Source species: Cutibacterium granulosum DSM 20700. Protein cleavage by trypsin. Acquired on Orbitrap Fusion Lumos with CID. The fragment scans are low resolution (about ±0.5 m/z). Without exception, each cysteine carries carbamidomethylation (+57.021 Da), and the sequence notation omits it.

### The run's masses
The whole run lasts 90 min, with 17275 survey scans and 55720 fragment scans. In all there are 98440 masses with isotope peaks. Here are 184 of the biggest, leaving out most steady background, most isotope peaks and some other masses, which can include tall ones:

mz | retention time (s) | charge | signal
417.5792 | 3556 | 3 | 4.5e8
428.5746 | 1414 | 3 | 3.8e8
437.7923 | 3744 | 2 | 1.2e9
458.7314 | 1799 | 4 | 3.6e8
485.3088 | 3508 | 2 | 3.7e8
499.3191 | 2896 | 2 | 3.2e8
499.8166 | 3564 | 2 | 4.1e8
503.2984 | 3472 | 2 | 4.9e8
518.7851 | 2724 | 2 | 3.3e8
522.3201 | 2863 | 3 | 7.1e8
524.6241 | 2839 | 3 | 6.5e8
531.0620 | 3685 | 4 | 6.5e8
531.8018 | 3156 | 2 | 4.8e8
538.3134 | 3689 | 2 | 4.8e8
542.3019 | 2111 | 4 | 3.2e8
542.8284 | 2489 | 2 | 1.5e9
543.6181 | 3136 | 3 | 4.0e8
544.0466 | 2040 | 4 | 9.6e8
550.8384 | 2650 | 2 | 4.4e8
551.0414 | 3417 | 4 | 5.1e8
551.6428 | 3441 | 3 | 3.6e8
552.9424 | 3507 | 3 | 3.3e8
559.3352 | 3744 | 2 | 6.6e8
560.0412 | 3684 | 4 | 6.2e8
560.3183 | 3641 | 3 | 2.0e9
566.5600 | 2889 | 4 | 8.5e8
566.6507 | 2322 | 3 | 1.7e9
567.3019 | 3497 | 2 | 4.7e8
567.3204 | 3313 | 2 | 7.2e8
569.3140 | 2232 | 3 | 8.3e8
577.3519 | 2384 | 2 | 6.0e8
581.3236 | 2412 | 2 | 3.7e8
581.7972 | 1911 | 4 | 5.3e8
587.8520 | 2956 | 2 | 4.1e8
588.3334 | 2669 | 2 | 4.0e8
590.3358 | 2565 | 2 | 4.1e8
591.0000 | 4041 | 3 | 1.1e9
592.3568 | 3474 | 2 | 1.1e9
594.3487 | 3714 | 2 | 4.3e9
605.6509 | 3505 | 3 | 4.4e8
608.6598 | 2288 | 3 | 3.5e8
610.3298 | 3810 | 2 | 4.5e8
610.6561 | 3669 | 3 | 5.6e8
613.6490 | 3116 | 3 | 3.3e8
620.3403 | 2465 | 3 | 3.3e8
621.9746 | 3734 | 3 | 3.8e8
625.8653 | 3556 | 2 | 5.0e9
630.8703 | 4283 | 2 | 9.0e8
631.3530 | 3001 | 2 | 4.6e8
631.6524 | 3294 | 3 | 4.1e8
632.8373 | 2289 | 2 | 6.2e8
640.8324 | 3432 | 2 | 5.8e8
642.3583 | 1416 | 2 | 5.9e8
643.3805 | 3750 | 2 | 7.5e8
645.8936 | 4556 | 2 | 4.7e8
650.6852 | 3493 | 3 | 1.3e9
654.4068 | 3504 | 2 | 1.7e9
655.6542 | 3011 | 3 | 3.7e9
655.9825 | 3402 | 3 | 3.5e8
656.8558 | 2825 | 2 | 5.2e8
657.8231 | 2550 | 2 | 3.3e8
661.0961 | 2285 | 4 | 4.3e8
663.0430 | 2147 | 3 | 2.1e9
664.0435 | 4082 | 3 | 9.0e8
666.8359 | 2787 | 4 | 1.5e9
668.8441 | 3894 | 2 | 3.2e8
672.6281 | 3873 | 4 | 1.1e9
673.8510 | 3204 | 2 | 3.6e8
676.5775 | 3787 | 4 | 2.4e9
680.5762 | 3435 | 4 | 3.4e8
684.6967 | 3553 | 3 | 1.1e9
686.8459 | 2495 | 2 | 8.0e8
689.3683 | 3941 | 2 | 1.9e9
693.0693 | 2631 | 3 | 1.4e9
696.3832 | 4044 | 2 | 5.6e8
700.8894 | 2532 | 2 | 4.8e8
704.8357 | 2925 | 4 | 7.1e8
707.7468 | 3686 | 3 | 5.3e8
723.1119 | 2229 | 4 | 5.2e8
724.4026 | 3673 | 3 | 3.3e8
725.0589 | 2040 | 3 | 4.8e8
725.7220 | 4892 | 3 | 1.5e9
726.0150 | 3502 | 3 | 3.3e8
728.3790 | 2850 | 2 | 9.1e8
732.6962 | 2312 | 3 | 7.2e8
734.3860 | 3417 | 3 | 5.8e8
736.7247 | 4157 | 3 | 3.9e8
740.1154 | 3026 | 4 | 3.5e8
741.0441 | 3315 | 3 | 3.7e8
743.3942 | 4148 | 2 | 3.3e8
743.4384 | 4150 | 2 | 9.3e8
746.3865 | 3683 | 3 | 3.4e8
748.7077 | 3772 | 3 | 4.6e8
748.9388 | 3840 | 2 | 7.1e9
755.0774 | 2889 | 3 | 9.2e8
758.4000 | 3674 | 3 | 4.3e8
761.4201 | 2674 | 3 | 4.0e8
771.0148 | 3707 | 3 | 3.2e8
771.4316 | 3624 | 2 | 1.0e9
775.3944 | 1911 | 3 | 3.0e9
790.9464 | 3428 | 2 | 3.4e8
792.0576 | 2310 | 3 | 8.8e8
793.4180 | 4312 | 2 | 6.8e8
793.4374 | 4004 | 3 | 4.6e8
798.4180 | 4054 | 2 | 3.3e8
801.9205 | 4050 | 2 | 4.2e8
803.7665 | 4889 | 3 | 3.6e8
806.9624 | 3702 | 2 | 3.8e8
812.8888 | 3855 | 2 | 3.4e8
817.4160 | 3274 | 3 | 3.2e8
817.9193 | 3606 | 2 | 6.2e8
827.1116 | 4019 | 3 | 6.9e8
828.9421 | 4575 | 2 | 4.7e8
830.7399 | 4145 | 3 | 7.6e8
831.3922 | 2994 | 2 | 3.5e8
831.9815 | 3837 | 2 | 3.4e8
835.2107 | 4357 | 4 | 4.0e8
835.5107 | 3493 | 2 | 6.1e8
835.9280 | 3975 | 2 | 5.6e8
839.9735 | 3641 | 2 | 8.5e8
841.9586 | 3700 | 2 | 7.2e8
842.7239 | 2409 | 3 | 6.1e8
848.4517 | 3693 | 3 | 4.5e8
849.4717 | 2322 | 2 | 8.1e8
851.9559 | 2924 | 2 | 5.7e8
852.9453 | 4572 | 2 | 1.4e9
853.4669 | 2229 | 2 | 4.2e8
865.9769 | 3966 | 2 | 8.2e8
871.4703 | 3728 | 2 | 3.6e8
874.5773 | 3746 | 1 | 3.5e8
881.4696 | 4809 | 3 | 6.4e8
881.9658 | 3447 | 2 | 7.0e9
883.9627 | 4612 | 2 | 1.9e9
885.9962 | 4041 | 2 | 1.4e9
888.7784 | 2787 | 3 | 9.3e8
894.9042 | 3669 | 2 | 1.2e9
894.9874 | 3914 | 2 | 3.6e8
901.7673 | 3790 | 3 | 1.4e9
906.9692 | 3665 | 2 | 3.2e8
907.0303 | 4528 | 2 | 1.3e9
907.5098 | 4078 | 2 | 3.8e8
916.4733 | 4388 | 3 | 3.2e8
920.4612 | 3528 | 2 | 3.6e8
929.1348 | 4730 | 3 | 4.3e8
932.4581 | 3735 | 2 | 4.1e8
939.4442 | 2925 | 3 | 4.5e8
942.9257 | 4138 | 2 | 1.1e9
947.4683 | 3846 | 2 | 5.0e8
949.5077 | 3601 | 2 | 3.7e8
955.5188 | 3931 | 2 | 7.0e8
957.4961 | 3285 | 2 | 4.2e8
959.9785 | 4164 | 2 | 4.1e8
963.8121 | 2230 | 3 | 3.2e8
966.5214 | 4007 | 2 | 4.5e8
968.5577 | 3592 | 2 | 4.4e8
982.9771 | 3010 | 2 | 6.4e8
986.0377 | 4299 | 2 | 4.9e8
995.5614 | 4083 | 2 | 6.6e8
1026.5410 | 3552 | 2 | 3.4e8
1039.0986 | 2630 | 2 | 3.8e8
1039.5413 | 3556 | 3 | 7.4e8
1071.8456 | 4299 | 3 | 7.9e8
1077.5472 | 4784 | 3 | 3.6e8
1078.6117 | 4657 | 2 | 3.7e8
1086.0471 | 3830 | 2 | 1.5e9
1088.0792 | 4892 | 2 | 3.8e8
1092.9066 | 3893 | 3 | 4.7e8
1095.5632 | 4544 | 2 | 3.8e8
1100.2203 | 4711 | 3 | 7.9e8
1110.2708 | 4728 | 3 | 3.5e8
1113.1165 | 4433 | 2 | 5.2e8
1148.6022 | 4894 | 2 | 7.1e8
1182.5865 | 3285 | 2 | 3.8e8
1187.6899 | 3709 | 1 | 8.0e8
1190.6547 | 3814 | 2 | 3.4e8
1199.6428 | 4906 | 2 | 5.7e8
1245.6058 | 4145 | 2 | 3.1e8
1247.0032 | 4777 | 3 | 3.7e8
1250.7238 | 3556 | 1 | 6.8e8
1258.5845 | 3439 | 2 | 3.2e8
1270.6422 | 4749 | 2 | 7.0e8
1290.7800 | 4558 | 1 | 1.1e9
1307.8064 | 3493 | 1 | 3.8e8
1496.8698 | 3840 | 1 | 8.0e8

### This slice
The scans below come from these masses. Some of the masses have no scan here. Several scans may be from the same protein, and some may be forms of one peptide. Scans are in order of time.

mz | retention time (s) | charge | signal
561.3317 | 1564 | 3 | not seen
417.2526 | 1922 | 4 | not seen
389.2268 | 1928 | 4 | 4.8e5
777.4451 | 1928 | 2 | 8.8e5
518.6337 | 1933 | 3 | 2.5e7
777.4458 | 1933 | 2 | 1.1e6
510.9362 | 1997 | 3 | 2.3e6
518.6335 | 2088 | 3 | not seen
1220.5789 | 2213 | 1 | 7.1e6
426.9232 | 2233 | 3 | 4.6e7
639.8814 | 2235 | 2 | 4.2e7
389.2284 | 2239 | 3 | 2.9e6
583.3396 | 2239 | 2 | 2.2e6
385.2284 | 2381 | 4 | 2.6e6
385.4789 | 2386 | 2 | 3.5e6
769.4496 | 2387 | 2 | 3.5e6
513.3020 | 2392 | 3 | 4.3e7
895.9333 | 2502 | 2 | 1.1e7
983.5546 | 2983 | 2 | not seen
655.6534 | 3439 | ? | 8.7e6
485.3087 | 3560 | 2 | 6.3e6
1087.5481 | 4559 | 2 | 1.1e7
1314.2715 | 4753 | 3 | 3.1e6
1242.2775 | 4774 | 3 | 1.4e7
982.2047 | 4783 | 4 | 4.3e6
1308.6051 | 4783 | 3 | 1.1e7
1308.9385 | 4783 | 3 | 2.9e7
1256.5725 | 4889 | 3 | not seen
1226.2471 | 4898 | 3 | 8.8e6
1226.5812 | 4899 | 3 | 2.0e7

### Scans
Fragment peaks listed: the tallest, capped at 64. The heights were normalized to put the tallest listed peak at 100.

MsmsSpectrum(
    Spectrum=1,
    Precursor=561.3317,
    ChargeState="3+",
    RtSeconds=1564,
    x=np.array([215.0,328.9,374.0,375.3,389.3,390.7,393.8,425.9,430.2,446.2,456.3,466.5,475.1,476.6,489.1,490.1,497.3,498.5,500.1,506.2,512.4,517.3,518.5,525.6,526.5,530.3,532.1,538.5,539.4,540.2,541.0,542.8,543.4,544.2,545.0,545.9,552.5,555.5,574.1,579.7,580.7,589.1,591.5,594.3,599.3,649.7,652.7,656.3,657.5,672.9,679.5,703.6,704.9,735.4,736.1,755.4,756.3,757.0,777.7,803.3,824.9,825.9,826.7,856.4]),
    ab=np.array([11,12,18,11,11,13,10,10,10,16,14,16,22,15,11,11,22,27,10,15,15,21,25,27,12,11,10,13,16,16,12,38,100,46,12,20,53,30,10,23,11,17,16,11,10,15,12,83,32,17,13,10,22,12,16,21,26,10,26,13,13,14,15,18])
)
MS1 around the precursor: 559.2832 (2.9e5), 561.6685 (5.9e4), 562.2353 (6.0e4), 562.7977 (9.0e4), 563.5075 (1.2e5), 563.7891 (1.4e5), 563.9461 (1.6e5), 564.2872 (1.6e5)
ID: KM(ox)KLPVLTVGSHLSR, firm, 99%
Protein: NADH dehydrogenase subunit G (H641_05913, U1GDW7)
Fragment assignments:
y3+ 375.3
y4+ 512.4
b4+ 517.3
b10++ 542.8
precursor-H2O+++ 555.5
y5+ 599.3
y6+ 656.3
y6+ 13C 657.5
y7+ 755.4
y14++ 777.7
y8+ 856.4

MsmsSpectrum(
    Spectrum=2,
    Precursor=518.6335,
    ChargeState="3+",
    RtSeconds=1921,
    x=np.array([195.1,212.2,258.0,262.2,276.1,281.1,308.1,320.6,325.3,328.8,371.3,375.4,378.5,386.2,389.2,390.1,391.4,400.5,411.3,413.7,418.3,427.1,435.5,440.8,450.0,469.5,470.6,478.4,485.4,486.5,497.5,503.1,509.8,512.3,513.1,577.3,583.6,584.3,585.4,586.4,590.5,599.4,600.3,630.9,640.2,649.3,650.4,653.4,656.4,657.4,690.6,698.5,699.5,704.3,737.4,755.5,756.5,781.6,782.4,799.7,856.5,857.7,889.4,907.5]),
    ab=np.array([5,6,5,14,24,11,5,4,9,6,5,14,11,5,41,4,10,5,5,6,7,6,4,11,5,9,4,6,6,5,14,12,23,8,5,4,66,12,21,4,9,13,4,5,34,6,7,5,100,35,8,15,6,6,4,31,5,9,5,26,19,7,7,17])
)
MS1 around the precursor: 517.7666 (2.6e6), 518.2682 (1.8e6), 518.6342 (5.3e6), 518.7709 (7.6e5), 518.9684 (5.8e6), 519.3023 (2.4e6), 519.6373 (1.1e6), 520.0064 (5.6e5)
Compared with scan 1, the neutral mass is about 128.09 Da lighter. Shared peaks include that scan's y3+, y4+, y5+, y6+, y7+ and y8+. Shifted by that mass, divided by the ion's charge: that scan's b4+ to 389.2 (b3+ here), b10++ to 478.4 (b9++ here).
ID: M(ox)KLPVLTVGSHLSR, firm, 99%
Protein: NADH dehydrogenase subunit G (H641_05913, U1GDW7)
Fragment assignments:
y2+ 262.2
b2+ 276.1
b3-H2O+ 371.3
y3+ 375.4
y7++ 378.5
b3+ 389.2
b3+ 13C 390.1
b7-H2O++ 391.4
b7++ 400.5
b8-H2O++ 440.8
b9++ 478.4
y9++ 485.4
y4+ 512.3
y11++ 583.6
b5+ 585.4
b5+ 13C 586.4
b11++ 590.5
y5+ 599.4
y5+ 13C 600.3
y12++ 640.2
y6+ 656.4
y6+ 13C 657.4
b13++ 690.6
b6+ 698.5
b6+ 13C 699.5
y7+ 755.5
y7+ 13C 756.5
b7-H2O+ 781.6
b7-H2O+ 13C 782.4
b7+ 799.7
y8+ 856.5
y8+ 13C 857.7

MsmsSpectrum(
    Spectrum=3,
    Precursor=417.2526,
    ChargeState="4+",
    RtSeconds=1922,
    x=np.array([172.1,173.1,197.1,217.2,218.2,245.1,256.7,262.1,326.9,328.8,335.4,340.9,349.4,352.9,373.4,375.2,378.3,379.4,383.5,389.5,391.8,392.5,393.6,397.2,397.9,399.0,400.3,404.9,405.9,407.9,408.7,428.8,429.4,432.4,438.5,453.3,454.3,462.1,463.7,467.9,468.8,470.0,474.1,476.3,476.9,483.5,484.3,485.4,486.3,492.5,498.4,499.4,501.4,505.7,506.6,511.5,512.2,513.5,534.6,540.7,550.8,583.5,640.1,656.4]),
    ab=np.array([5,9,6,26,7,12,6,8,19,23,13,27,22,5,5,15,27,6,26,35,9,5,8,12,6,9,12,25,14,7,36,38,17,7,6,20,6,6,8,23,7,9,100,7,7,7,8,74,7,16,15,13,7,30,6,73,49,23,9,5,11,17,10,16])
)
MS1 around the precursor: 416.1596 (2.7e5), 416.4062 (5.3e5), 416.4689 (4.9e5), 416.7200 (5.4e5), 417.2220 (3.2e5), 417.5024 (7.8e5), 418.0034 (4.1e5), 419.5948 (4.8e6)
Relative to scan 1, the neutral mass is about 15.99 Da lighter. Shared peaks include that scan's y3+, y4+ and y6+. Moved by the same mass, divided by the ion's charge: scan 1's b4+ to 501.4, b10++ to 534.6.
ID: KMKLPVLTVGSHLSR, firm, 99%
Protein: NADH dehydrogenase subunit G (H641_05913, U1GDW7)
Fragment assignments:
y2-NH3+ 245.1
y2+ 262.1
y6++ 328.8
b6++ 349.4
y3+ 375.2
y7++ 378.3
y11+++ 389.5
y8++ 428.8
b4-NH3+ 484.3
y9++ 485.4
b4+ 501.4
b9++ 505.7
y4+ 512.2
b10++ 534.6
y11++ 583.5
y12++ 640.1
y6+ 656.4

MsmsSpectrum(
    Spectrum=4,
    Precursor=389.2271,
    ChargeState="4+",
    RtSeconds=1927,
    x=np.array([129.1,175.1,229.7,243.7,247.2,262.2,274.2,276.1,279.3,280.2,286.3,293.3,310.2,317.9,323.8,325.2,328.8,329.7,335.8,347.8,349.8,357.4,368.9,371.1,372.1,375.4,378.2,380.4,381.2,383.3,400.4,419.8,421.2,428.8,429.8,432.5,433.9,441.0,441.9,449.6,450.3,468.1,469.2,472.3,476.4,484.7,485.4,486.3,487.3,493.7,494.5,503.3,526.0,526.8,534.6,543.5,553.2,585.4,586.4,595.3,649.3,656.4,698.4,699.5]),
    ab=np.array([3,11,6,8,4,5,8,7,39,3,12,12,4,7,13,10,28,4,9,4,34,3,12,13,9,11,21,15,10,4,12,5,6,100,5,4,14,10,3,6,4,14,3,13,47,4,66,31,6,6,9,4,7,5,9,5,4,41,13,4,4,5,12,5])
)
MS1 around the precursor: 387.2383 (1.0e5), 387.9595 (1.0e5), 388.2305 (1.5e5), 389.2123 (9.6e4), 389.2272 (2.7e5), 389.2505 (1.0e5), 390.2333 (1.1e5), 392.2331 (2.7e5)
Same neutral mass as scan 2, at another charge and at about the same time. The peaks in common include scan 2's b5+, b6+, b7++, y2+, y3+, y6+, y7++ and y9++.
ID: M(ox)KLPVLTVGSHLSR, firm, 99%
Protein: NADH dehydrogenase subunit G (H641_05913, U1GDW7)
Fragment assignments:
y1+ 175.1
b4++ 243.7
y2+ 262.2
b2+ 276.1
y8+++ 286.3
b5++ 293.3
y6++ 328.8
b6++ 349.8
y3+ 375.4
y7++ 378.2
b7++ 400.4
y8++ 428.8
b8-H2O++ 441.0
y9-H2O++ 476.4
y9++ 485.4
b5+ 585.4
b5+ 13C 586.4
y6+ 656.4
b6+ 698.4
b6+ 13C 699.5

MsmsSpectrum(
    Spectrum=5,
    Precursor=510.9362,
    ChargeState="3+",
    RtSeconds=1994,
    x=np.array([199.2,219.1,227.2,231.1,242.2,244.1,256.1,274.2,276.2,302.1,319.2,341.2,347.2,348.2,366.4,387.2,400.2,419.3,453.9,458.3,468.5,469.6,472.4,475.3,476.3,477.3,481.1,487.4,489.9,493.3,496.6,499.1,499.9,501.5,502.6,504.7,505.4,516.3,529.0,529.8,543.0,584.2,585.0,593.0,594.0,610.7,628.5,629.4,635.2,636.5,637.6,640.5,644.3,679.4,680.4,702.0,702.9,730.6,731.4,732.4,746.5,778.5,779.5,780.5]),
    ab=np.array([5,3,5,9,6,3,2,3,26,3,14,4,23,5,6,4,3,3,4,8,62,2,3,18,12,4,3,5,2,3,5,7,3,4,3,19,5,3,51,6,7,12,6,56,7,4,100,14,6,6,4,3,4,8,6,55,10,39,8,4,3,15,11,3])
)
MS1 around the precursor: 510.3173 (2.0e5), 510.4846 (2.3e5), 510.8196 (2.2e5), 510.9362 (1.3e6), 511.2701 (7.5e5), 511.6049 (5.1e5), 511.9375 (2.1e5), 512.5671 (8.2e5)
ID: AGFAQPVELEDARK, good, 90%
Protein: Probable transcriptional regulatory protein H641_01718 (H641_01718, U1F296)
Fragment assignments:
b3+ 276.2
a4+ 319.2
b4+ 347.2
b5-NH3+ 458.3
y12+++ 468.5
b5+ 475.3
y9++ 529.0
y10++ 593.0
y11++ 628.5
y12++ 702.0
y13++ 730.6

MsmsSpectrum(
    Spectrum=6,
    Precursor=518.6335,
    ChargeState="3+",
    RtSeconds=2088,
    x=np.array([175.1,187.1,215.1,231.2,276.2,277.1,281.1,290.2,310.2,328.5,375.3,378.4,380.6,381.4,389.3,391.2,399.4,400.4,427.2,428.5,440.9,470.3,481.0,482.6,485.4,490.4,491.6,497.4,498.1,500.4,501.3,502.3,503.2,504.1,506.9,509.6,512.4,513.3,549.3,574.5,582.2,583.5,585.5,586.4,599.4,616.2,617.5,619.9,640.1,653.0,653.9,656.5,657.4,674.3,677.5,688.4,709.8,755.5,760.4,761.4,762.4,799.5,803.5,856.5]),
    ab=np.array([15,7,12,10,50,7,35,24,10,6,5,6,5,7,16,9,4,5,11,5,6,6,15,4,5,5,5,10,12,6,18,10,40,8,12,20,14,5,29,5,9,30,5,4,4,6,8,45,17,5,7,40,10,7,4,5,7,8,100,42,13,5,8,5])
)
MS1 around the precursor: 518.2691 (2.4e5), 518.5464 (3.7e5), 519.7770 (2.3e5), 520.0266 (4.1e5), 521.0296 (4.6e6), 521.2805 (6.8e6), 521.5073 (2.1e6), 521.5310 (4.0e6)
The same precursor as scan 2, but 3 min later. The peaks in common include that scan's y5+, y6+, y7+, y7++, y8+, y9++, y11++ and y12++.
ID: M(ox)KLPVLTVGSHLSR, firm, 99%
Protein: NADH dehydrogenase subunit G (H641_05913, U1GDW7)
Fragment assignments:
y1+ 175.1
b2+ 276.2
y3+ 375.3
y7++ 378.4
b3+ 389.3
b7++ 400.4
y12+++ 427.2
y9++ 485.4
y4+ 512.4
y4+ 13C 513.3
y11++ 583.5
b5+ 585.5
y5+ 599.4
y12++ 640.1
y6+ 656.5
y6+ 13C 657.4
y7+ 755.5
b7+ 799.5
y8+ 856.5

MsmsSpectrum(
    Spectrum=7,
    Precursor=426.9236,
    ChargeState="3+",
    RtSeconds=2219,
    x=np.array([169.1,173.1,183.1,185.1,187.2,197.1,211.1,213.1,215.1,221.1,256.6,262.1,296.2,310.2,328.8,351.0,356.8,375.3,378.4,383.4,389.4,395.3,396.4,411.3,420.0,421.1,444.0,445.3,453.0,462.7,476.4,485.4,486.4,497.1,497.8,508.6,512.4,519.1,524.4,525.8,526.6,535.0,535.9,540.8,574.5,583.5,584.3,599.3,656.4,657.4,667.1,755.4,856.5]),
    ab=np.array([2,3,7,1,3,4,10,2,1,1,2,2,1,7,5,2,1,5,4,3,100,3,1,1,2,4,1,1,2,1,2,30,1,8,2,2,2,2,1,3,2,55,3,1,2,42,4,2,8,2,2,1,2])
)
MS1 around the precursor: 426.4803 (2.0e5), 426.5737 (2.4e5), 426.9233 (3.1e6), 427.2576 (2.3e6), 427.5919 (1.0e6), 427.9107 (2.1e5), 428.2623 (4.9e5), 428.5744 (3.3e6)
Compared with scan 3, the neutral mass is about 387.23 Da lighter. Recurring here: that scan's y2+, y4+, y6+, y6++, y7++, y9++, y11++ and y11+++.
ID: LPVLTVGSHLSR, firm, 99%
Protein: NADH dehydrogenase subunit G (H641_05913, U1GDW7)
Fragment assignments:
a2+ 183.1
b2+ 211.1
y2+ 262.1
b3+ 310.2
y6++ 328.8
y7++ 378.4
y11+++ 389.4
precursor-H2O+++ 421.1
b9++ 453.0
y9++ 485.4
y4+ 512.4
y10++ 535.0
y11++ 583.5
y6+ 656.4
y6+ 13C 657.4

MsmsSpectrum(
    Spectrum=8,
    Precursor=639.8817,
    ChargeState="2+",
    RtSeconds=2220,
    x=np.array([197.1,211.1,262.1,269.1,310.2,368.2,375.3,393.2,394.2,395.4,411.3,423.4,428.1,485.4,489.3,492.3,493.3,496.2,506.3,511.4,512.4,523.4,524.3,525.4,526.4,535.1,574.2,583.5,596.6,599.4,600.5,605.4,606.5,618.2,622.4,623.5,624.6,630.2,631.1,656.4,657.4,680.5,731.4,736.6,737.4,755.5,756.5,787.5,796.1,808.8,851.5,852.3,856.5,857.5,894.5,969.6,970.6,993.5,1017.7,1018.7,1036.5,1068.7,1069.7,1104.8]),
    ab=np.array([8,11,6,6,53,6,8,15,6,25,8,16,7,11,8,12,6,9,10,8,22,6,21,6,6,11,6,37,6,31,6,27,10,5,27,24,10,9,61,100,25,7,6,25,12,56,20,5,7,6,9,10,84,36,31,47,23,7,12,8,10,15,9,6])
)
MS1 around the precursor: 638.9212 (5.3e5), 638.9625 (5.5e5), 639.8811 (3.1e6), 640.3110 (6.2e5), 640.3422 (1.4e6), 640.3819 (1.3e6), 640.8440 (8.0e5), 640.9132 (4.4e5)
Same neutral mass as scan 7, at another charge and at about the same time. Recurring here: that scan's b2+, b3+, y2+, y4+, y6+, y9++, y10++ and y11++.
ID: LPVLTVGSHLSR, firm, 99%
Protein: NADH dehydrogenase subunit G (H641_05913, U1GDW7)
Fragment assignments:
b2+ 211.1
y2+ 262.1
b3+ 310.2
y3+ 375.3
a4+ 395.4
b4+ 423.4
y9++ 485.4
y4+ 512.4
b5+ 524.3
b5+ 13C 525.4
y10++ 535.1
y11++ 583.5
y5+ 599.4
y5+ 13C 600.5
b6-H2O+ 605.4
b6-H2O+ 13C 606.5
precursor-H2O++ 631.1
y6+ 656.4
y6+ 13C 657.4
b7+ 680.5
y7+ 755.5
y7+ 13C 756.5
y8+ 856.5
y8+ 13C 857.5
y9+ 969.6
y9+ 13C 970.6
b10+ 1017.7
b10+ 13C 1018.7
y10+ 1068.7
y10+ 13C 1069.7
b11+ 1104.8

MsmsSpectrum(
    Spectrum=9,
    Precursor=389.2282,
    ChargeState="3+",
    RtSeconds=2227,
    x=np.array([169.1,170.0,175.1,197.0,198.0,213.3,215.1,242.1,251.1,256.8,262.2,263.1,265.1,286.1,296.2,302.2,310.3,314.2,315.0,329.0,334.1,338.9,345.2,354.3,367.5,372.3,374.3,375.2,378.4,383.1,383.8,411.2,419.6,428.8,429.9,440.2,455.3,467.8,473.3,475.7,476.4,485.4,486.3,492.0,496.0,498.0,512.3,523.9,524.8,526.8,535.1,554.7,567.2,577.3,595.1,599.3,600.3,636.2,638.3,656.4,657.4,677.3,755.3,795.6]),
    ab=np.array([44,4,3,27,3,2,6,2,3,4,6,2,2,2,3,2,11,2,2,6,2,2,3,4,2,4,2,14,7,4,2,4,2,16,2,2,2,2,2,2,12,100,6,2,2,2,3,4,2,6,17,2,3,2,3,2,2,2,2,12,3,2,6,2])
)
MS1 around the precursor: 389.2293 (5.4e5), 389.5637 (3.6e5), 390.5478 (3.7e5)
Compared with scan 8, the neutral mass is about 113.09 Da lighter. Recurring here: scan 8's y2+, y3+, y4+, y5+, y6+, y9++ and y10++. Shifted by that mass: scan 8's b3+ to 197.0 (b2+ here), b4+ to 310.3 (b3+ here), b5+ to 411.2 (b4+ here).
ID: PVLTVGSHLSR, firm, 99%
Protein: NADH dehydrogenase subunit G (H641_05913, U1GDW7)
Fragment assignments:
a2+ 169.1
y1+ 175.1
b2+ 197.0
y2+ 262.2
b3+ 310.3
y3+ 375.2
b4+ 411.2
y8++ 428.8
y9-H2O++ 476.4
y9++ 485.4
y4+ 512.3
y10++ 535.1
y5+ 599.3
y6+ 656.4
y6+ 13C 657.4

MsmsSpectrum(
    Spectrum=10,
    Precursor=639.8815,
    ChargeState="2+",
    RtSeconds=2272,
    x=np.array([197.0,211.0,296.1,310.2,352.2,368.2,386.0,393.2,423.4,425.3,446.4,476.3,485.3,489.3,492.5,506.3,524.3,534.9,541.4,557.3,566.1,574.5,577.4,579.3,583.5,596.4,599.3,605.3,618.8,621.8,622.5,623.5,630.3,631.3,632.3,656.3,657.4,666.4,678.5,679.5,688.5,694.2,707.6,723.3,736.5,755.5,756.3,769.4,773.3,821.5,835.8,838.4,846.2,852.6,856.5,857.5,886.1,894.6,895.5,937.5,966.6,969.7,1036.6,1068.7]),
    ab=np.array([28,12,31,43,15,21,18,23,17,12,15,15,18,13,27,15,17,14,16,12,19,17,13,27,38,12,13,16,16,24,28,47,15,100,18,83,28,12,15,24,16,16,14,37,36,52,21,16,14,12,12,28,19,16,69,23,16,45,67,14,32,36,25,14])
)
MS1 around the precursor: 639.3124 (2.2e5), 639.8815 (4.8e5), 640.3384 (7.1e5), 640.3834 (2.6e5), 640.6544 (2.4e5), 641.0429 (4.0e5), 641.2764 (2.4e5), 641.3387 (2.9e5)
The same precursor as scan 8. The peaks in common include scan 8's y6+, y7+, y8+, y9+, y9++, y10+, y10++ and y11++.
ID: LPVLTVGSHLSR, firm, 99%
Protein: NADH dehydrogenase subunit G (H641_05913, U1GDW7)
Fragment assignments:
b3+ 310.2
b4+ 423.4
y9++ 485.3
b5-H2O+ 506.3
b5+ 524.3
y10++ 534.9
y11++ 583.5
y5+ 599.3
b6+ 623.5
precursor-H2O++ 631.3
y6+ 656.3
y6+ 13C 657.4
y7+ 755.5
y7+ 13C 756.3
y8+ 856.5
y8+ 13C 857.5
y9+ 969.7
y10+ 1068.7

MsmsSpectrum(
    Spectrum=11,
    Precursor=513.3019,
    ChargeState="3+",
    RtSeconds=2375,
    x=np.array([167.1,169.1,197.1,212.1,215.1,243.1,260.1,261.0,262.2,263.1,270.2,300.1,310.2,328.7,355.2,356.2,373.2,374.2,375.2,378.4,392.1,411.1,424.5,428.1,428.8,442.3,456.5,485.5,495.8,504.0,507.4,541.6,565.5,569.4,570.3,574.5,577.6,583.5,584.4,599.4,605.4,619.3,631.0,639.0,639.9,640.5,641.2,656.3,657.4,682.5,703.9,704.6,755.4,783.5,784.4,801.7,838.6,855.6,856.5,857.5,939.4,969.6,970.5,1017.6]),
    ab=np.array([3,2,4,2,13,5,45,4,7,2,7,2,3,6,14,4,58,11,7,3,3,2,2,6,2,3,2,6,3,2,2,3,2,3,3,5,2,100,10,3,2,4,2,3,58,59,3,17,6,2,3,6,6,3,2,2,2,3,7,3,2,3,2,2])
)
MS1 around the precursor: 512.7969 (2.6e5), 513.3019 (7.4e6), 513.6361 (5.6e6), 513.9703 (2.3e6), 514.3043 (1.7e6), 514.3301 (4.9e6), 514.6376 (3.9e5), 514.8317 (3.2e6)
Against scan 2, this peptide measures about 15.99 Da lighter. Recurring here: that scan's y2+, y5+, y6+, y7+, y7++, y8+, y11++ and y12++. Moved by the same mass: scan 2's b2+ to 260.1, b3+ to 373.2, b5+ to 569.4, b7+ to 783.5.
ID: MKLPVLTVGSHLSR, firm, 99%
Protein: NADH dehydrogenase subunit G (H641_05913, U1GDW7)
Fragment assignments:
b2-NH3+ 243.1
b2+ 260.1
y2+ 262.2
y6++ 328.7
b3-H2O+ 355.2
b3+ 373.2
b3+ 13C 374.2
y7++ 378.4
b5+ 569.4
y11++ 583.5
y5+ 599.4
b12++ 639.0
y12++ 639.9
y6+ 656.3
y6+ 13C 657.4
y13++ 703.9
y7+ 755.4
b7+ 783.5
y8+ 856.5
y8+ 13C 857.5
y9+ 969.6
y9+ 13C 970.5

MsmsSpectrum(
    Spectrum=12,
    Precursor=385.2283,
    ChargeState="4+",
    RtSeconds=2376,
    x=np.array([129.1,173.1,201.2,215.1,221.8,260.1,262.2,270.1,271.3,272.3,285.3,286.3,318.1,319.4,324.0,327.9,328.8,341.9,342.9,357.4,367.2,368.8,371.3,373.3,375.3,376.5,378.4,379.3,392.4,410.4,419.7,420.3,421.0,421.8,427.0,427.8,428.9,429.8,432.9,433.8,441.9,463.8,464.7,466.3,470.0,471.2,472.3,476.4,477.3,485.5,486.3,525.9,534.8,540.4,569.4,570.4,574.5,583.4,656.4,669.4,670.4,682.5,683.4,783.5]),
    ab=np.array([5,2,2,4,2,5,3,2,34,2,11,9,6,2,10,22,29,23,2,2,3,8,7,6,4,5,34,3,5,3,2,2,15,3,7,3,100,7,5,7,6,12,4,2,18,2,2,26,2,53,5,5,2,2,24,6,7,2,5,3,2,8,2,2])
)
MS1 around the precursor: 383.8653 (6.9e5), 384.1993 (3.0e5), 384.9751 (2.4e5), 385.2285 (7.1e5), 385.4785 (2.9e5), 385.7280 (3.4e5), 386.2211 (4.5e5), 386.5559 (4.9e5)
Same neutral mass as scan 11, at another charge and at about the same time. Recurring here: scan 11's b3+, b5+, b7+, y2+, y6+, y6++, y7++ and y11++.
ID: MKLPVLTVGSHLSR, firm, 99%
Protein: NADH dehydrogenase subunit G (H641_05913, U1GDW7)
Fragment assignments:
b2+ 260.1
y2+ 262.2
b5++ 285.3
y9+++ 324.0
y6++ 328.8
b6++ 341.9
b3+ 373.3
y3+ 375.3
y7++ 378.4
b7++ 392.4
y8++ 428.9
b8++ 441.9
y13-H2O+++ 463.8
y9-H2O++ 476.4
y9++ 485.5
b5+ 569.4
b5+ 13C 570.4
y11++ 583.4
y6+ 656.4
b7+ 783.5

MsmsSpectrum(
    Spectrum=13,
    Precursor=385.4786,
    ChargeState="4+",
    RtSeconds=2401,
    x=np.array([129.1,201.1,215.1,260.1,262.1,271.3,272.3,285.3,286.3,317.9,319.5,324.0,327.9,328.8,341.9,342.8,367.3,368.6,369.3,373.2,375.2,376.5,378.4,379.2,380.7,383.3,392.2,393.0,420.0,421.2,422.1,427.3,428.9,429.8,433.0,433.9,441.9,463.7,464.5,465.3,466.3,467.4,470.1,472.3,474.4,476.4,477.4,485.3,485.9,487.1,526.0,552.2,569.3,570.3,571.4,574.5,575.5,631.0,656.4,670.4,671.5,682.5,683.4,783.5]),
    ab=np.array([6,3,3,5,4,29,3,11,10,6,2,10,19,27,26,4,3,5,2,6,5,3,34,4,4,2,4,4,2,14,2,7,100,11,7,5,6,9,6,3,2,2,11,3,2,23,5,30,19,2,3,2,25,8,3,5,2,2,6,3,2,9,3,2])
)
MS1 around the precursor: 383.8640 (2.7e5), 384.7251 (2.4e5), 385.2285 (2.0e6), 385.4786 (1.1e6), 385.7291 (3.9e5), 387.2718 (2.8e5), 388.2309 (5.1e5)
ID: MKLPVLTVGSHLSR with an M+1 precursor, firm, 99%
Protein: NADH dehydrogenase subunit G (H641_05913, U1GDW7)
Fragment assignments:
b2+ 260.1
y2+ 262.1
b5++ 285.3
y9+++ 324.0
y6++ 328.8
b6++ 341.9
b3+ 373.2
y3+ 375.2
y7++ 378.4
b7++ 392.2
y8++ 428.9
b8++ 441.9
b4+ or b9++ 470.1
y9-H2O++ 476.4
y9++ 485.3
b5+ 569.3
b5+ 13C 570.3
y6+ 656.4
b6+ or b13++ 682.5
b7+ 783.5

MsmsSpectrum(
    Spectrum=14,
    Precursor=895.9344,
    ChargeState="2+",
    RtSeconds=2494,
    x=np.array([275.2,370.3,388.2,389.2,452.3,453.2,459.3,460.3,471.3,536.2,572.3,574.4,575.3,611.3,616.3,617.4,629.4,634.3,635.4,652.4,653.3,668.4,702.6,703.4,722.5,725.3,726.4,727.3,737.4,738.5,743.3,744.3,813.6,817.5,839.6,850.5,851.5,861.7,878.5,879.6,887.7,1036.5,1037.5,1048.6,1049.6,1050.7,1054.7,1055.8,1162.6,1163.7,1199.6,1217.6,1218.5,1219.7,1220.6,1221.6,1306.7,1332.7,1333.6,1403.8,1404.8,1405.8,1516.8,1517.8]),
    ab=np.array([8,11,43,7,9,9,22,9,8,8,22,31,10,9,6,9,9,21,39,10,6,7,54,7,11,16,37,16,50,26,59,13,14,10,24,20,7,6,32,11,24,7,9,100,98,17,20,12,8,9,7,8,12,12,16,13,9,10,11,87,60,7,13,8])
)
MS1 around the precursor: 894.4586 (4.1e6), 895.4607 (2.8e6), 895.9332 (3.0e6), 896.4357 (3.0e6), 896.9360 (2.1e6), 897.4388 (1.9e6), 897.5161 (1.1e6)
ID: TGGGDPSGNPTLYDAIQK, firm, 99%
Protein: Probable transcriptional regulatory protein H641_01718 (H641_01718, U1F296)
Fragment assignments:
y2+ 275.2
y3-H2O+ 370.3
y3+ or b5+ 388.2
y4+ 459.3
y4+ 13C 460.3
b7+ 572.3
y5+ 574.4
y5+ 13C 575.3
b8-H2O+ 611.3
b8+ 629.4
y13++ 702.6
b9-H2O+ 725.3
y6+ 737.4
y6+ 13C 738.5
b9+ 743.3
b9+ 13C 744.3
y7+ 850.5
y7+ 13C 851.5
b12-H2O+ 1036.5
b12-NH3+ 1037.5
y9+ 1048.6
y10+ 1162.6
b13-H2O+ 1199.6
b13+ 1217.6
y11+ 1219.7
y12+ 1306.7
b14+ 1332.7
y13+ 1403.8
y13+ 13C 1404.8
b16+ 1516.8
b16+ 13C 1517.8

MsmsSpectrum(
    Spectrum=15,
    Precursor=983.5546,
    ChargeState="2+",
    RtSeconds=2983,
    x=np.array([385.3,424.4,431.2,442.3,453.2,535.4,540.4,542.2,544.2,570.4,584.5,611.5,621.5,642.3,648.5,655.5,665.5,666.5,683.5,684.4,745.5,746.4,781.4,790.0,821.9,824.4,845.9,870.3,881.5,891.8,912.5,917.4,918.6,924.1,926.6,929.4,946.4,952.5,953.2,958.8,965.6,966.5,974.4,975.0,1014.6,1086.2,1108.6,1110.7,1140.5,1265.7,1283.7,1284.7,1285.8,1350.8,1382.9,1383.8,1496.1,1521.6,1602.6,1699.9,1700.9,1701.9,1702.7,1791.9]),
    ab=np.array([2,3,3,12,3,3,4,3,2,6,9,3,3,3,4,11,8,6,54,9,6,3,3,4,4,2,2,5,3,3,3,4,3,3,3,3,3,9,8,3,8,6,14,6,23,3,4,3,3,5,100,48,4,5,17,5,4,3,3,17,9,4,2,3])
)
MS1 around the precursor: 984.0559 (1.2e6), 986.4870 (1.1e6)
ID: KLGATLVPTAPGDEAASLVR, firm, 99%
Protein: NADH dehydrogenase subunit G (H641_05913, U1GDW7)
Fragment assignments:
b6+ 584.5
y13++ 642.3
a7+ 655.5
b7-H2O+ 665.5
b7+ 683.5
b7+ 13C 684.4
y7+ 745.5
y7+ 13C 746.4
b9+ 881.5
y9+ 917.4
y9+ 13C 918.6
b10+ 952.5
precursor-H2O++ 974.4
y10+ 1014.6
y13-H2O+ 1265.7
y13+ 1283.7
y13+ 13C 1284.7
b14+ 1350.8
y14+ 1382.9
y14+ 13C 1383.8
b19+ 1791.9

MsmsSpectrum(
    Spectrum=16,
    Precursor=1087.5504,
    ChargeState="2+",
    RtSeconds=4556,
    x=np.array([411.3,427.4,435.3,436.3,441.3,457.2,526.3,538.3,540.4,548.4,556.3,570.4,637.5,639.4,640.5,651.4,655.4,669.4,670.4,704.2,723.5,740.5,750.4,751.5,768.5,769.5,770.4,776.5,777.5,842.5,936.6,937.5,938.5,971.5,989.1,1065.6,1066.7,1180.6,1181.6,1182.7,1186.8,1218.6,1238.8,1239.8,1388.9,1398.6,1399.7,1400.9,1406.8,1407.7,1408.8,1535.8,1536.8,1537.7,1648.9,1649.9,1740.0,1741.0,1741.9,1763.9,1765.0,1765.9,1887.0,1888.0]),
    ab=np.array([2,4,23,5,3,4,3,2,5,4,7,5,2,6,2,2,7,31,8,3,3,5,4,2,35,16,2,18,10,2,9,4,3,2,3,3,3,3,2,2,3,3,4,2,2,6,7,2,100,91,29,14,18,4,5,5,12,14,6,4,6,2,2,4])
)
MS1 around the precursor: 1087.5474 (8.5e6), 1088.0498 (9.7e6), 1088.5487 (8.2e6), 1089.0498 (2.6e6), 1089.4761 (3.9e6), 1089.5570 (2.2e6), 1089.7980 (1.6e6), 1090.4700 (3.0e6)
ID: VVLVDLEPEDECPMIFLR, firm, 99%
Protein: NADH dehydrogenase subunit G (H641_05913, U1GDW7)
Fragment assignments:
b4+ 411.3
y3+ 435.3
y3+ 13C 436.3
b5+ 526.3
y4+ 548.4
b6+ 639.4
b6+ 13C 640.5
y10++ 655.4
a7+ 740.5
b7-H2O+ 750.4
b7-H2O+ 13C 751.5
b7+ 768.5
b7+ 13C 769.5
y6+ 776.5
y6+ 13C 777.5
y7+ 936.6
y7+ 13C 937.5
y8+ 1065.6
y8+ 13C 1066.7
y9+ 1180.6
y9+ 13C 1181.6
b11+ 1238.8
b11+ 13C 1239.8
b12+ 1398.6
y11+ 1406.8
y11+ 13C 1407.7
y12+ 1535.8
y13+ 1648.9
y13+ 13C 1649.9
b15+ 1740.0
b15+ 13C 1741.0
y14+ 1763.9
y14+ 13C 1765.0
b16+ 1887.0

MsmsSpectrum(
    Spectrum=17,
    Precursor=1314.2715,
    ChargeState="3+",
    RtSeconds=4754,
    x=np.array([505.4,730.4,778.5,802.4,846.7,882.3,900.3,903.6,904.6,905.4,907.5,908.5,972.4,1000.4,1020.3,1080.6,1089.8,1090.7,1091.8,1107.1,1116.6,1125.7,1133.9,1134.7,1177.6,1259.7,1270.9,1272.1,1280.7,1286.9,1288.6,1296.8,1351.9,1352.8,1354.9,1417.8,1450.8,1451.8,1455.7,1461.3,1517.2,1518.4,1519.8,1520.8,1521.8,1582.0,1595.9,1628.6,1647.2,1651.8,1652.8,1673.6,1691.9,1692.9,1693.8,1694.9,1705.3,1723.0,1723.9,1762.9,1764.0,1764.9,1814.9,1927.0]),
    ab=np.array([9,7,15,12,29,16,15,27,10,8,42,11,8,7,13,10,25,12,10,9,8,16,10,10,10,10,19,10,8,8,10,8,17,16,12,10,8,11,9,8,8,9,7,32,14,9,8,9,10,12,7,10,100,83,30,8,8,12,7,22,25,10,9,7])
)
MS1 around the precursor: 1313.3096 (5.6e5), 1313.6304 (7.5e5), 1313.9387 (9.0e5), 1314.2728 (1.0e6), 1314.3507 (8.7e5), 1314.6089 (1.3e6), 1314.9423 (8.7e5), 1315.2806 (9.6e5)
ID: RGSGEGADAVNYETIMYEAYAPGSVAM(ox)LIECLTDNR with an M+1 precursor, good, 85%; alternatively other, speculative, 15%
Protein: Probable transcriptional regulatory protein H641_01718 (H641_01718, U1F296)
Fragment assignments:
y4+ 505.4
b8+ 730.4
y6+ 778.5
y15++ 846.7
y7+ 907.5
y7+ 13C 908.5
b18++ 972.4
b20-H2O++ 1080.6
b20++ 1089.8
b12+ 1177.6
y10+ 1280.7
b13-H2O+ 1288.6
y11+ 1351.9
y11+ 13C 1352.8
y12+ 1450.8
b28-H2O++ 1451.8
b29++ 1517.2
y13-H2O+ 1519.8
b15+ or y26++ 1520.8
b30++ 1582.0
b16+ 1651.8
y15+ 1691.9
y15+ 13C 1692.9
y16+ 1762.9
y16+ 13C 1764.0
b17+ 1814.9
b18-NH3+ 1927.0

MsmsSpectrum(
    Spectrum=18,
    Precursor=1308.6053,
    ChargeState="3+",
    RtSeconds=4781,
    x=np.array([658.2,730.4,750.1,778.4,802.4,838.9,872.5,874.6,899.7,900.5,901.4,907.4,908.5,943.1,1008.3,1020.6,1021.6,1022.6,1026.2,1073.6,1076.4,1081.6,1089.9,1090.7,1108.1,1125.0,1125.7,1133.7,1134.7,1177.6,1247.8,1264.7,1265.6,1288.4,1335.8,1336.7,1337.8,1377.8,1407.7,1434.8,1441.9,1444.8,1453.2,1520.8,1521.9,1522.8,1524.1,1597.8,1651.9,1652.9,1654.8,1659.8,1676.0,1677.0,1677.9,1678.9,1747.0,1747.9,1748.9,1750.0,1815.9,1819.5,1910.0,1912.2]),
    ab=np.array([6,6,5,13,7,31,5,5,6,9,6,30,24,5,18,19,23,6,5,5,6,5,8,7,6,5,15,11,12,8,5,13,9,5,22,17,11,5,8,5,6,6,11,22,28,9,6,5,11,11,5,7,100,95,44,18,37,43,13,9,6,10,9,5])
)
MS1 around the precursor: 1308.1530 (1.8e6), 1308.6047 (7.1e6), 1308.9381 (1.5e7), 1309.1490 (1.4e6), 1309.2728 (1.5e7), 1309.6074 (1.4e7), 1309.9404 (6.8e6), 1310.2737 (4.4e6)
ID: RGSGEGADAVNYETIMYEAYAPGSVAMLIECLTDNR, firm, 99%
Protein: Probable transcriptional regulatory protein H641_01718 (H641_01718, U1F296)
Fragment assignments:
b8+ 730.4
y6+ 778.4
a10+ 872.5
b10+ 900.5
b10+ 13C 901.4
y7+ 907.4
b19++ 1008.3
y8+ 1020.6
b20++ 1089.9
b21++ 1125.0
y9+ 1133.7
b12+ 1177.6
y10-NH3+ 1247.8
y10+ 1264.7
y10+ 13C 1265.6
y11+ 1335.8
y11+ 13C 1336.7
b14+ 1407.7
y12+ 1434.8
b15+ 1520.8
y13+ 1521.9
y13+ 13C 1522.8
y28++ 1597.8
b16+ 1651.9
b16+ 13C 1652.9
y15+ 1676.0
y15+ 13C 1677.0
y16+ 1747.0
y16+ 13C 1747.9
y17+ 1910.0

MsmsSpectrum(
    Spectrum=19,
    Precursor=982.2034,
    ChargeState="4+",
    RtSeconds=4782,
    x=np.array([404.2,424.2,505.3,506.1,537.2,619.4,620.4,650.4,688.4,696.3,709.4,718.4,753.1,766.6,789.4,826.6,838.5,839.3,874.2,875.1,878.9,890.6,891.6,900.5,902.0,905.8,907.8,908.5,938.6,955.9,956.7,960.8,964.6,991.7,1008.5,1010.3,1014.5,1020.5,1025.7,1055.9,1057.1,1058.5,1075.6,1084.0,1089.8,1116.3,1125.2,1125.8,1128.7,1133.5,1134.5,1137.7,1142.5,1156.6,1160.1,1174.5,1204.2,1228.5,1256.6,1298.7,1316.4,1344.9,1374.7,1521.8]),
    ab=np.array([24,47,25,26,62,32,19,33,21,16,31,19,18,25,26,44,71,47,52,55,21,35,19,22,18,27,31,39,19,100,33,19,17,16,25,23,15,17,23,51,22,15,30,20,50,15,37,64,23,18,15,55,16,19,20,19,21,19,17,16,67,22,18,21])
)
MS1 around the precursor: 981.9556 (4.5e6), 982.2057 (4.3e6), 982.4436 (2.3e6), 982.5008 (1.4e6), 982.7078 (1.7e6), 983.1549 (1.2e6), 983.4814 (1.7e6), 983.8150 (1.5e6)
ID: RGSGEGADAVNYETIMYEAYAPGSVAMLIECLTDN(deam)R with an M+1 precursor, fair, 80%; alternatively RGSGEGADAVN(deam)YETIMYEAYAPGSVAMLIECLTDNR with an M+1 precursor, speculative, 5%; alternatively other, speculative, 15%
Protein: Probable transcriptional regulatory protein H641_01718 (H641_01718, U1F296)
Fragment assignments (first sequence):
y4+ 506.1
y5+ 619.4
y12++ 718.4
b16++ 826.6
y15++ 839.3
b10+ 900.5
y7+ 908.5
y18++ 991.7
b11+ 1014.5
y19++ 1055.9
b20++ 1089.8
b21++ 1125.2
y20-H2O++ 1128.7
y20++ 1137.7
y24++ 1374.7

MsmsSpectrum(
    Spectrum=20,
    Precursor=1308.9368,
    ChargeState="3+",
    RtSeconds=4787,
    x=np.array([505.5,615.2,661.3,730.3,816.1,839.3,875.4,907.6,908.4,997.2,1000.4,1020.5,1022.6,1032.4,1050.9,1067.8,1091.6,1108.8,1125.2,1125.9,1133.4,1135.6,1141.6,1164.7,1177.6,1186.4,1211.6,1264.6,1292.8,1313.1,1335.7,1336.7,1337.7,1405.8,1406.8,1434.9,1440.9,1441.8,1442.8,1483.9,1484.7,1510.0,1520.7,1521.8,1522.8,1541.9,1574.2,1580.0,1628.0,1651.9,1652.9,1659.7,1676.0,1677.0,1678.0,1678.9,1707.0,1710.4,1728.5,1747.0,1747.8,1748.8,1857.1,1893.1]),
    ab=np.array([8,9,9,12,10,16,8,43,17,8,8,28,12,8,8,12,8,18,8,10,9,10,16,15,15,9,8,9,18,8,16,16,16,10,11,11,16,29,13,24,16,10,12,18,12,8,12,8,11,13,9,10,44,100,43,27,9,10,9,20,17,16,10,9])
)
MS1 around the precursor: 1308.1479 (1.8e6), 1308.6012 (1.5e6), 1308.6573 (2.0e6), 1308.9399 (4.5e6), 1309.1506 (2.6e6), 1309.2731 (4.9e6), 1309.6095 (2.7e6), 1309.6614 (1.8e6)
ID: RGSGEGADAVNYETIMYEAYAPGSVAMLIECLTDNR with an M+1 precursor, good, 85%; alternatively RGSGEGADAVN(deam)YETIMYEAYAPGSVAMLIECLTDNR, speculative, 5%
A deamidated peptide is hard to tell from a heavier isotope of the unmodified one.
Protein: Probable transcriptional regulatory protein H641_01718 (H641_01718, U1F296)
Fragment assignments (first sequence):
y4+ 505.5
b8+ 730.3
y7+ 907.6
y7+ 13C 908.4
y8+ 1020.5
b21++ 1125.2
b22-H2O++ 1164.7
b12+ 1177.6
y10+ 1264.6
y11+ 1335.7
y11+ 13C 1336.7
y12+ 1434.9
b15+ 1520.7
y13+ 1521.8
y13+ 13C 1522.8
b16+ 1651.9
b16+ 13C 1652.9
y15+ 1676.0
b32++ or y31-H2O++ 1710.4
y16+ 1747.0
y16+ 13C 1747.8

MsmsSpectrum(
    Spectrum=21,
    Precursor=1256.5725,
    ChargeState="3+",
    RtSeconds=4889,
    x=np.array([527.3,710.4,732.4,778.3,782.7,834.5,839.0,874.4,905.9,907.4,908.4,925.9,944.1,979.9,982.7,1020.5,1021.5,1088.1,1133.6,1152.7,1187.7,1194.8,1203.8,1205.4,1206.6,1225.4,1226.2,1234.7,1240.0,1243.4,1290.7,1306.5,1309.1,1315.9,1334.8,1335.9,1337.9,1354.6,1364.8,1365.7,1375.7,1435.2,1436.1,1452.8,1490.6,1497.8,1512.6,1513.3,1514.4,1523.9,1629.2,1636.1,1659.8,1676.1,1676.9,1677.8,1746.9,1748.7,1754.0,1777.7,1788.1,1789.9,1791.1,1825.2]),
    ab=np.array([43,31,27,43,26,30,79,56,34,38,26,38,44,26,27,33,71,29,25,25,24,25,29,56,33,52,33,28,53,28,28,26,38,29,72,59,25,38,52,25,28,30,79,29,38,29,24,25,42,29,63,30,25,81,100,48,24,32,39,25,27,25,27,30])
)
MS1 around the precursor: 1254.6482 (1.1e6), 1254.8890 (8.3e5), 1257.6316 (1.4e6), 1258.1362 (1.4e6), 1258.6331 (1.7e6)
Compared with scan 18, this peptide measures about 156.10 Da lighter. Recurring here: scan 18's y6+, y7+, y8+, y9+, y15+ and y16+. Shifted by that mass: that scan's b12+ to 1021.5 (b11+ here), b15+ to 1364.8 (b14+ here).
ID: GSGEGADAVNYETIMYEAYAPGSVAMLIECLTDNR, good, 90%
Protein: Probable transcriptional regulatory protein H641_01718 (H641_01718, U1F296)
Fragment assignments:
y6+ 778.3
y7+ 907.4
y7+ 13C 908.4
y8+ 1020.5
b11+ 1021.5
y9+ 1133.6
b13-NH3+ 1234.7
b14+ 1364.8
b14+ 13C 1365.7
y26++ 1512.6
y15+ 1676.1
y15+ 13C 1676.9
y16+ 1746.9

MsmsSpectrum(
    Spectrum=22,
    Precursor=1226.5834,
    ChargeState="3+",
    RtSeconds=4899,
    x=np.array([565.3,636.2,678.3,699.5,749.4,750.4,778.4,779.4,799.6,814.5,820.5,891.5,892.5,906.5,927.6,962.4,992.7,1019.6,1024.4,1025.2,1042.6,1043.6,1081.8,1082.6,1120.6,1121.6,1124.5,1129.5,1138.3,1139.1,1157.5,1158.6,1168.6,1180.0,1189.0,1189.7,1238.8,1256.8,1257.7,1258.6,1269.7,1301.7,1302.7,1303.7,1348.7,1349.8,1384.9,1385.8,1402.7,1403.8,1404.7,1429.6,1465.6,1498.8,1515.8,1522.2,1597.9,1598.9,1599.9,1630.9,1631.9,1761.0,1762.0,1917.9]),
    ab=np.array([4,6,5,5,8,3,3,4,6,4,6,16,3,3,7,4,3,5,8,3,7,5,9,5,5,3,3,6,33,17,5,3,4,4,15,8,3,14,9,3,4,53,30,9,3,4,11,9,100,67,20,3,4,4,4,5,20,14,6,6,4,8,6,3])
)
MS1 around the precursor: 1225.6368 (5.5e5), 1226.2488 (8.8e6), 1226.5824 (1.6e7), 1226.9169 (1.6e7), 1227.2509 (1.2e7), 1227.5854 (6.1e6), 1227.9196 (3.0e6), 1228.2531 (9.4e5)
ID: ITELLEDLDDVQNVYTN(deam)ADITPELAAALEEDED, tentative, 45%; alternatively ITELLEDLDDVQN(deam)VYTNADITPELAAALEEDED, speculative, 25%; alternatively ITELLEDLDDVQNVYTNADITPELAAALEEDED with an M+1 precursor, speculative, 10%; alternatively ITELLEDLDDVQ(deam)NVYTNADITPELAAALEEDED, speculative, 10%
A deamidated peptide is hard to tell from a heavier isotope of the unmodified one.
Protein: Probable transcriptional regulatory protein H641_01718 (H641_01718, U1F296)
Fragment assignments (first sequence):
y5+ 636.2
b6+ 699.5
y6+ 749.4
y6+ 13C 750.4
b7+ 814.5
y7+ 820.5
y8+ 891.5
y8+ 13C 892.5
b8+ 927.6
y9+ 962.4
b18++ 1024.4
b9+ 1042.6
b9+ 13C 1043.6
y20-H2O++ or b19++ 1081.8
b20++ 1138.3
b10+ 1157.5
b10+ 13C 1158.6
b21++ 1189.0
b11-H2O+ 1238.8
b11+ 1256.8
b11+ 13C 1257.7
y12+ 1301.7
y12+ 13C 1302.7
b24-H2O++ 1349.8
b12+ 1384.9
b12+ 13C 1385.8
y13+ 1402.7
y13+ 13C 1403.8
b13+ 1498.8
y14+ 1515.8
b14+ 1597.9
b14+ 13C 1598.9
y15+ 1630.9
y15+ 13C 1631.9
b15+ 1761.0
b15+ 13C 1762.0
y18+ 1917.9

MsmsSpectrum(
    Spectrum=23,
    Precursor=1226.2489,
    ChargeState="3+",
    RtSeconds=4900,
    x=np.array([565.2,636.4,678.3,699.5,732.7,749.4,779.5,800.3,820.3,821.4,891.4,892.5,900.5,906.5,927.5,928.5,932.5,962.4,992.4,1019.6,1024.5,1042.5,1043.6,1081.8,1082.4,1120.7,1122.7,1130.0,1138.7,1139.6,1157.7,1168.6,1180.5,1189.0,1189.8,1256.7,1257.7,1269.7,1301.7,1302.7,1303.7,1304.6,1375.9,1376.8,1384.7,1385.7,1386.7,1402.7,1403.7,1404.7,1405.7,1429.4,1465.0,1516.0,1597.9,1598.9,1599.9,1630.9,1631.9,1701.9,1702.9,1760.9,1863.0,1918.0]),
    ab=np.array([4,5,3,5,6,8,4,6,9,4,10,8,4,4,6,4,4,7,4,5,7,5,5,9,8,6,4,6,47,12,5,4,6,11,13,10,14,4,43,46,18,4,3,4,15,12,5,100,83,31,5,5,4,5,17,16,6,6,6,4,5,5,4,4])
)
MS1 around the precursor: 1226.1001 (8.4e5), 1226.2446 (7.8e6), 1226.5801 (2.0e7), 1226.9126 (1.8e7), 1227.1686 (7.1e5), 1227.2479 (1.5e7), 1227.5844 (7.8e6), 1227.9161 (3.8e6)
ID: ITELLEDLDDVQNVYTNADITPELAAALEEDED, firm, 99%
Protein: Probable transcriptional regulatory protein H641_01718 (H641_01718, U1F296)
Fragment assignments:
y5+ 636.4
b6+ 699.5
y6+ 749.4
y7+ 820.3
y7+ 13C 821.4
y8+ 891.4
b8+ 927.5
b8+ 13C 928.5
y9+ 962.4
b9+ 1042.5
b19++ 1081.8
b10+ 1157.7
b21++ 1189.0
b11+ 1256.7
y12+ or b23++ 1301.7
b12+ 1384.7
b12+ 13C 1385.7
y13+ 1402.7
y13+ 13C 1403.7
b26++ 1429.4
b27++ 1465.0
b14+ 1597.9
b14+ 13C 1598.9
y15+ 1630.9
y15+ 13C 1631.9
y16+ 1701.9
y16+ 13C 1702.9
b15+ 1760.9

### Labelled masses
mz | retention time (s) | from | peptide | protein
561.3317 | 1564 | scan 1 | KM(ox)KLPVLTVGSHLSR | NADH dehydrogenase subunit G (U1GDW7)
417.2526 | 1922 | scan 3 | KMKLPVLTVGSHLSR | NADH dehydrogenase subunit G (U1GDW7)
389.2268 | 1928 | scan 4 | M(ox)KLPVLTVGSHLSR | NADH dehydrogenase subunit G (U1GDW7)
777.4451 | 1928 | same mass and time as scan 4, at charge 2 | M(ox)KLPVLTVGSHLSR | NADH dehydrogenase subunit G (U1GDW7)
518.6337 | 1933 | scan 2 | M(ox)KLPVLTVGSHLSR | NADH dehydrogenase subunit G (U1GDW7)
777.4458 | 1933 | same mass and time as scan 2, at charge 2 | M(ox)KLPVLTVGSHLSR | NADH dehydrogenase subunit G (U1GDW7)
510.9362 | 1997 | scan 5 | AGFAQPVELEDARK | Probable transcriptional regulatory protein H641_01718 (U1F296)
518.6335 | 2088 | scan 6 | M(ox)KLPVLTVGSHLSR | NADH dehydrogenase subunit G (U1GDW7)
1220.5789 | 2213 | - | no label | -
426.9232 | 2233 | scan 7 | LPVLTVGSHLSR | NADH dehydrogenase subunit G (U1GDW7)
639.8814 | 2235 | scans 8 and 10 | LPVLTVGSHLSR | NADH dehydrogenase subunit G (U1GDW7)
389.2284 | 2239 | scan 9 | PVLTVGSHLSR | NADH dehydrogenase subunit G (U1GDW7)
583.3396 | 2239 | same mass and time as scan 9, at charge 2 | PVLTVGSHLSR | NADH dehydrogenase subunit G (U1GDW7)
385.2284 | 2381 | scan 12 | MKLPVLTVGSHLSR | NADH dehydrogenase subunit G (U1GDW7)
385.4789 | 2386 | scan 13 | MKLPVLTVGSHLSR with an M+1 precursor | NADH dehydrogenase subunit G (U1GDW7)
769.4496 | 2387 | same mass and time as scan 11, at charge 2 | MKLPVLTVGSHLSR | NADH dehydrogenase subunit G (U1GDW7)
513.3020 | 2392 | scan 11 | MKLPVLTVGSHLSR | NADH dehydrogenase subunit G (U1GDW7)
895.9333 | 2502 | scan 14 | TGGGDPSGNPTLYDAIQK | Probable transcriptional regulatory protein H641_01718 (U1F296)
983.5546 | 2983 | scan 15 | KLGATLVPTAPGDEAASLVR | NADH dehydrogenase subunit G (U1GDW7)
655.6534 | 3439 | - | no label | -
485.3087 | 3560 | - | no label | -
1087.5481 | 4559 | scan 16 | VVLVDLEPEDECPMIFLR | NADH dehydrogenase subunit G (U1GDW7)
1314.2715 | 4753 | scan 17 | RGSGEGADAVNYETIMYEAYAPGSVAM(ox)LIECLTDNR with an M+1 precursor | Probable transcriptional regulatory protein H641_01718 (U1F296)
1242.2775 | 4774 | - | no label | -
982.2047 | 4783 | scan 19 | RGSGEGADAVNYETIMYEAYAPGSVAMLIECLTDN(deam)R with an M+1 precursor (uncertain) | Probable transcriptional regulatory protein H641_01718 (U1F296)
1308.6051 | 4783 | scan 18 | RGSGEGADAVNYETIMYEAYAPGSVAMLIECLTDNR | Probable transcriptional regulatory protein H641_01718 (U1F296)
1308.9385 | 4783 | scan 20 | RGSGEGADAVNYETIMYEAYAPGSVAMLIECLTDNR with an M+1 precursor | Probable transcriptional regulatory protein H641_01718 (U1F296)
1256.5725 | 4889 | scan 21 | GSGEGADAVNYETIMYEAYAPGSVAMLIECLTDNR | Probable transcriptional regulatory protein H641_01718 (U1F296)
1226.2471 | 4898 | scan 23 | ITELLEDLDDVQNVYTNADITPELAAALEEDED | Probable transcriptional regulatory protein H641_01718 (U1F296)
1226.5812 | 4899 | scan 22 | ITELLEDLDDVQNVYTN(deam)ADITPELAAALEEDED (uncertain) | Probable transcriptional regulatory protein H641_01718 (U1F296)

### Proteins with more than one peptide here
- Scans 1, 2, 3, 4, 6, 7, 8, 9, 10, 11, 12, 13, 15 and 16: 6 peptides of NADH dehydrogenase subunit G (H641_05913, U1GDW7). These scans cover residues 3-20, 27-41 and 45-64 of its 412 residues.
- Scans 5, 14, 17, 18, 19, 20, 21, 22 and 23: 5 peptides of Probable transcriptional regulatory protein H641_01718 (H641_01718, U1F296). These scans cover residues 38-55, 72-107, 216-229 and 233-265 of its 265 residues.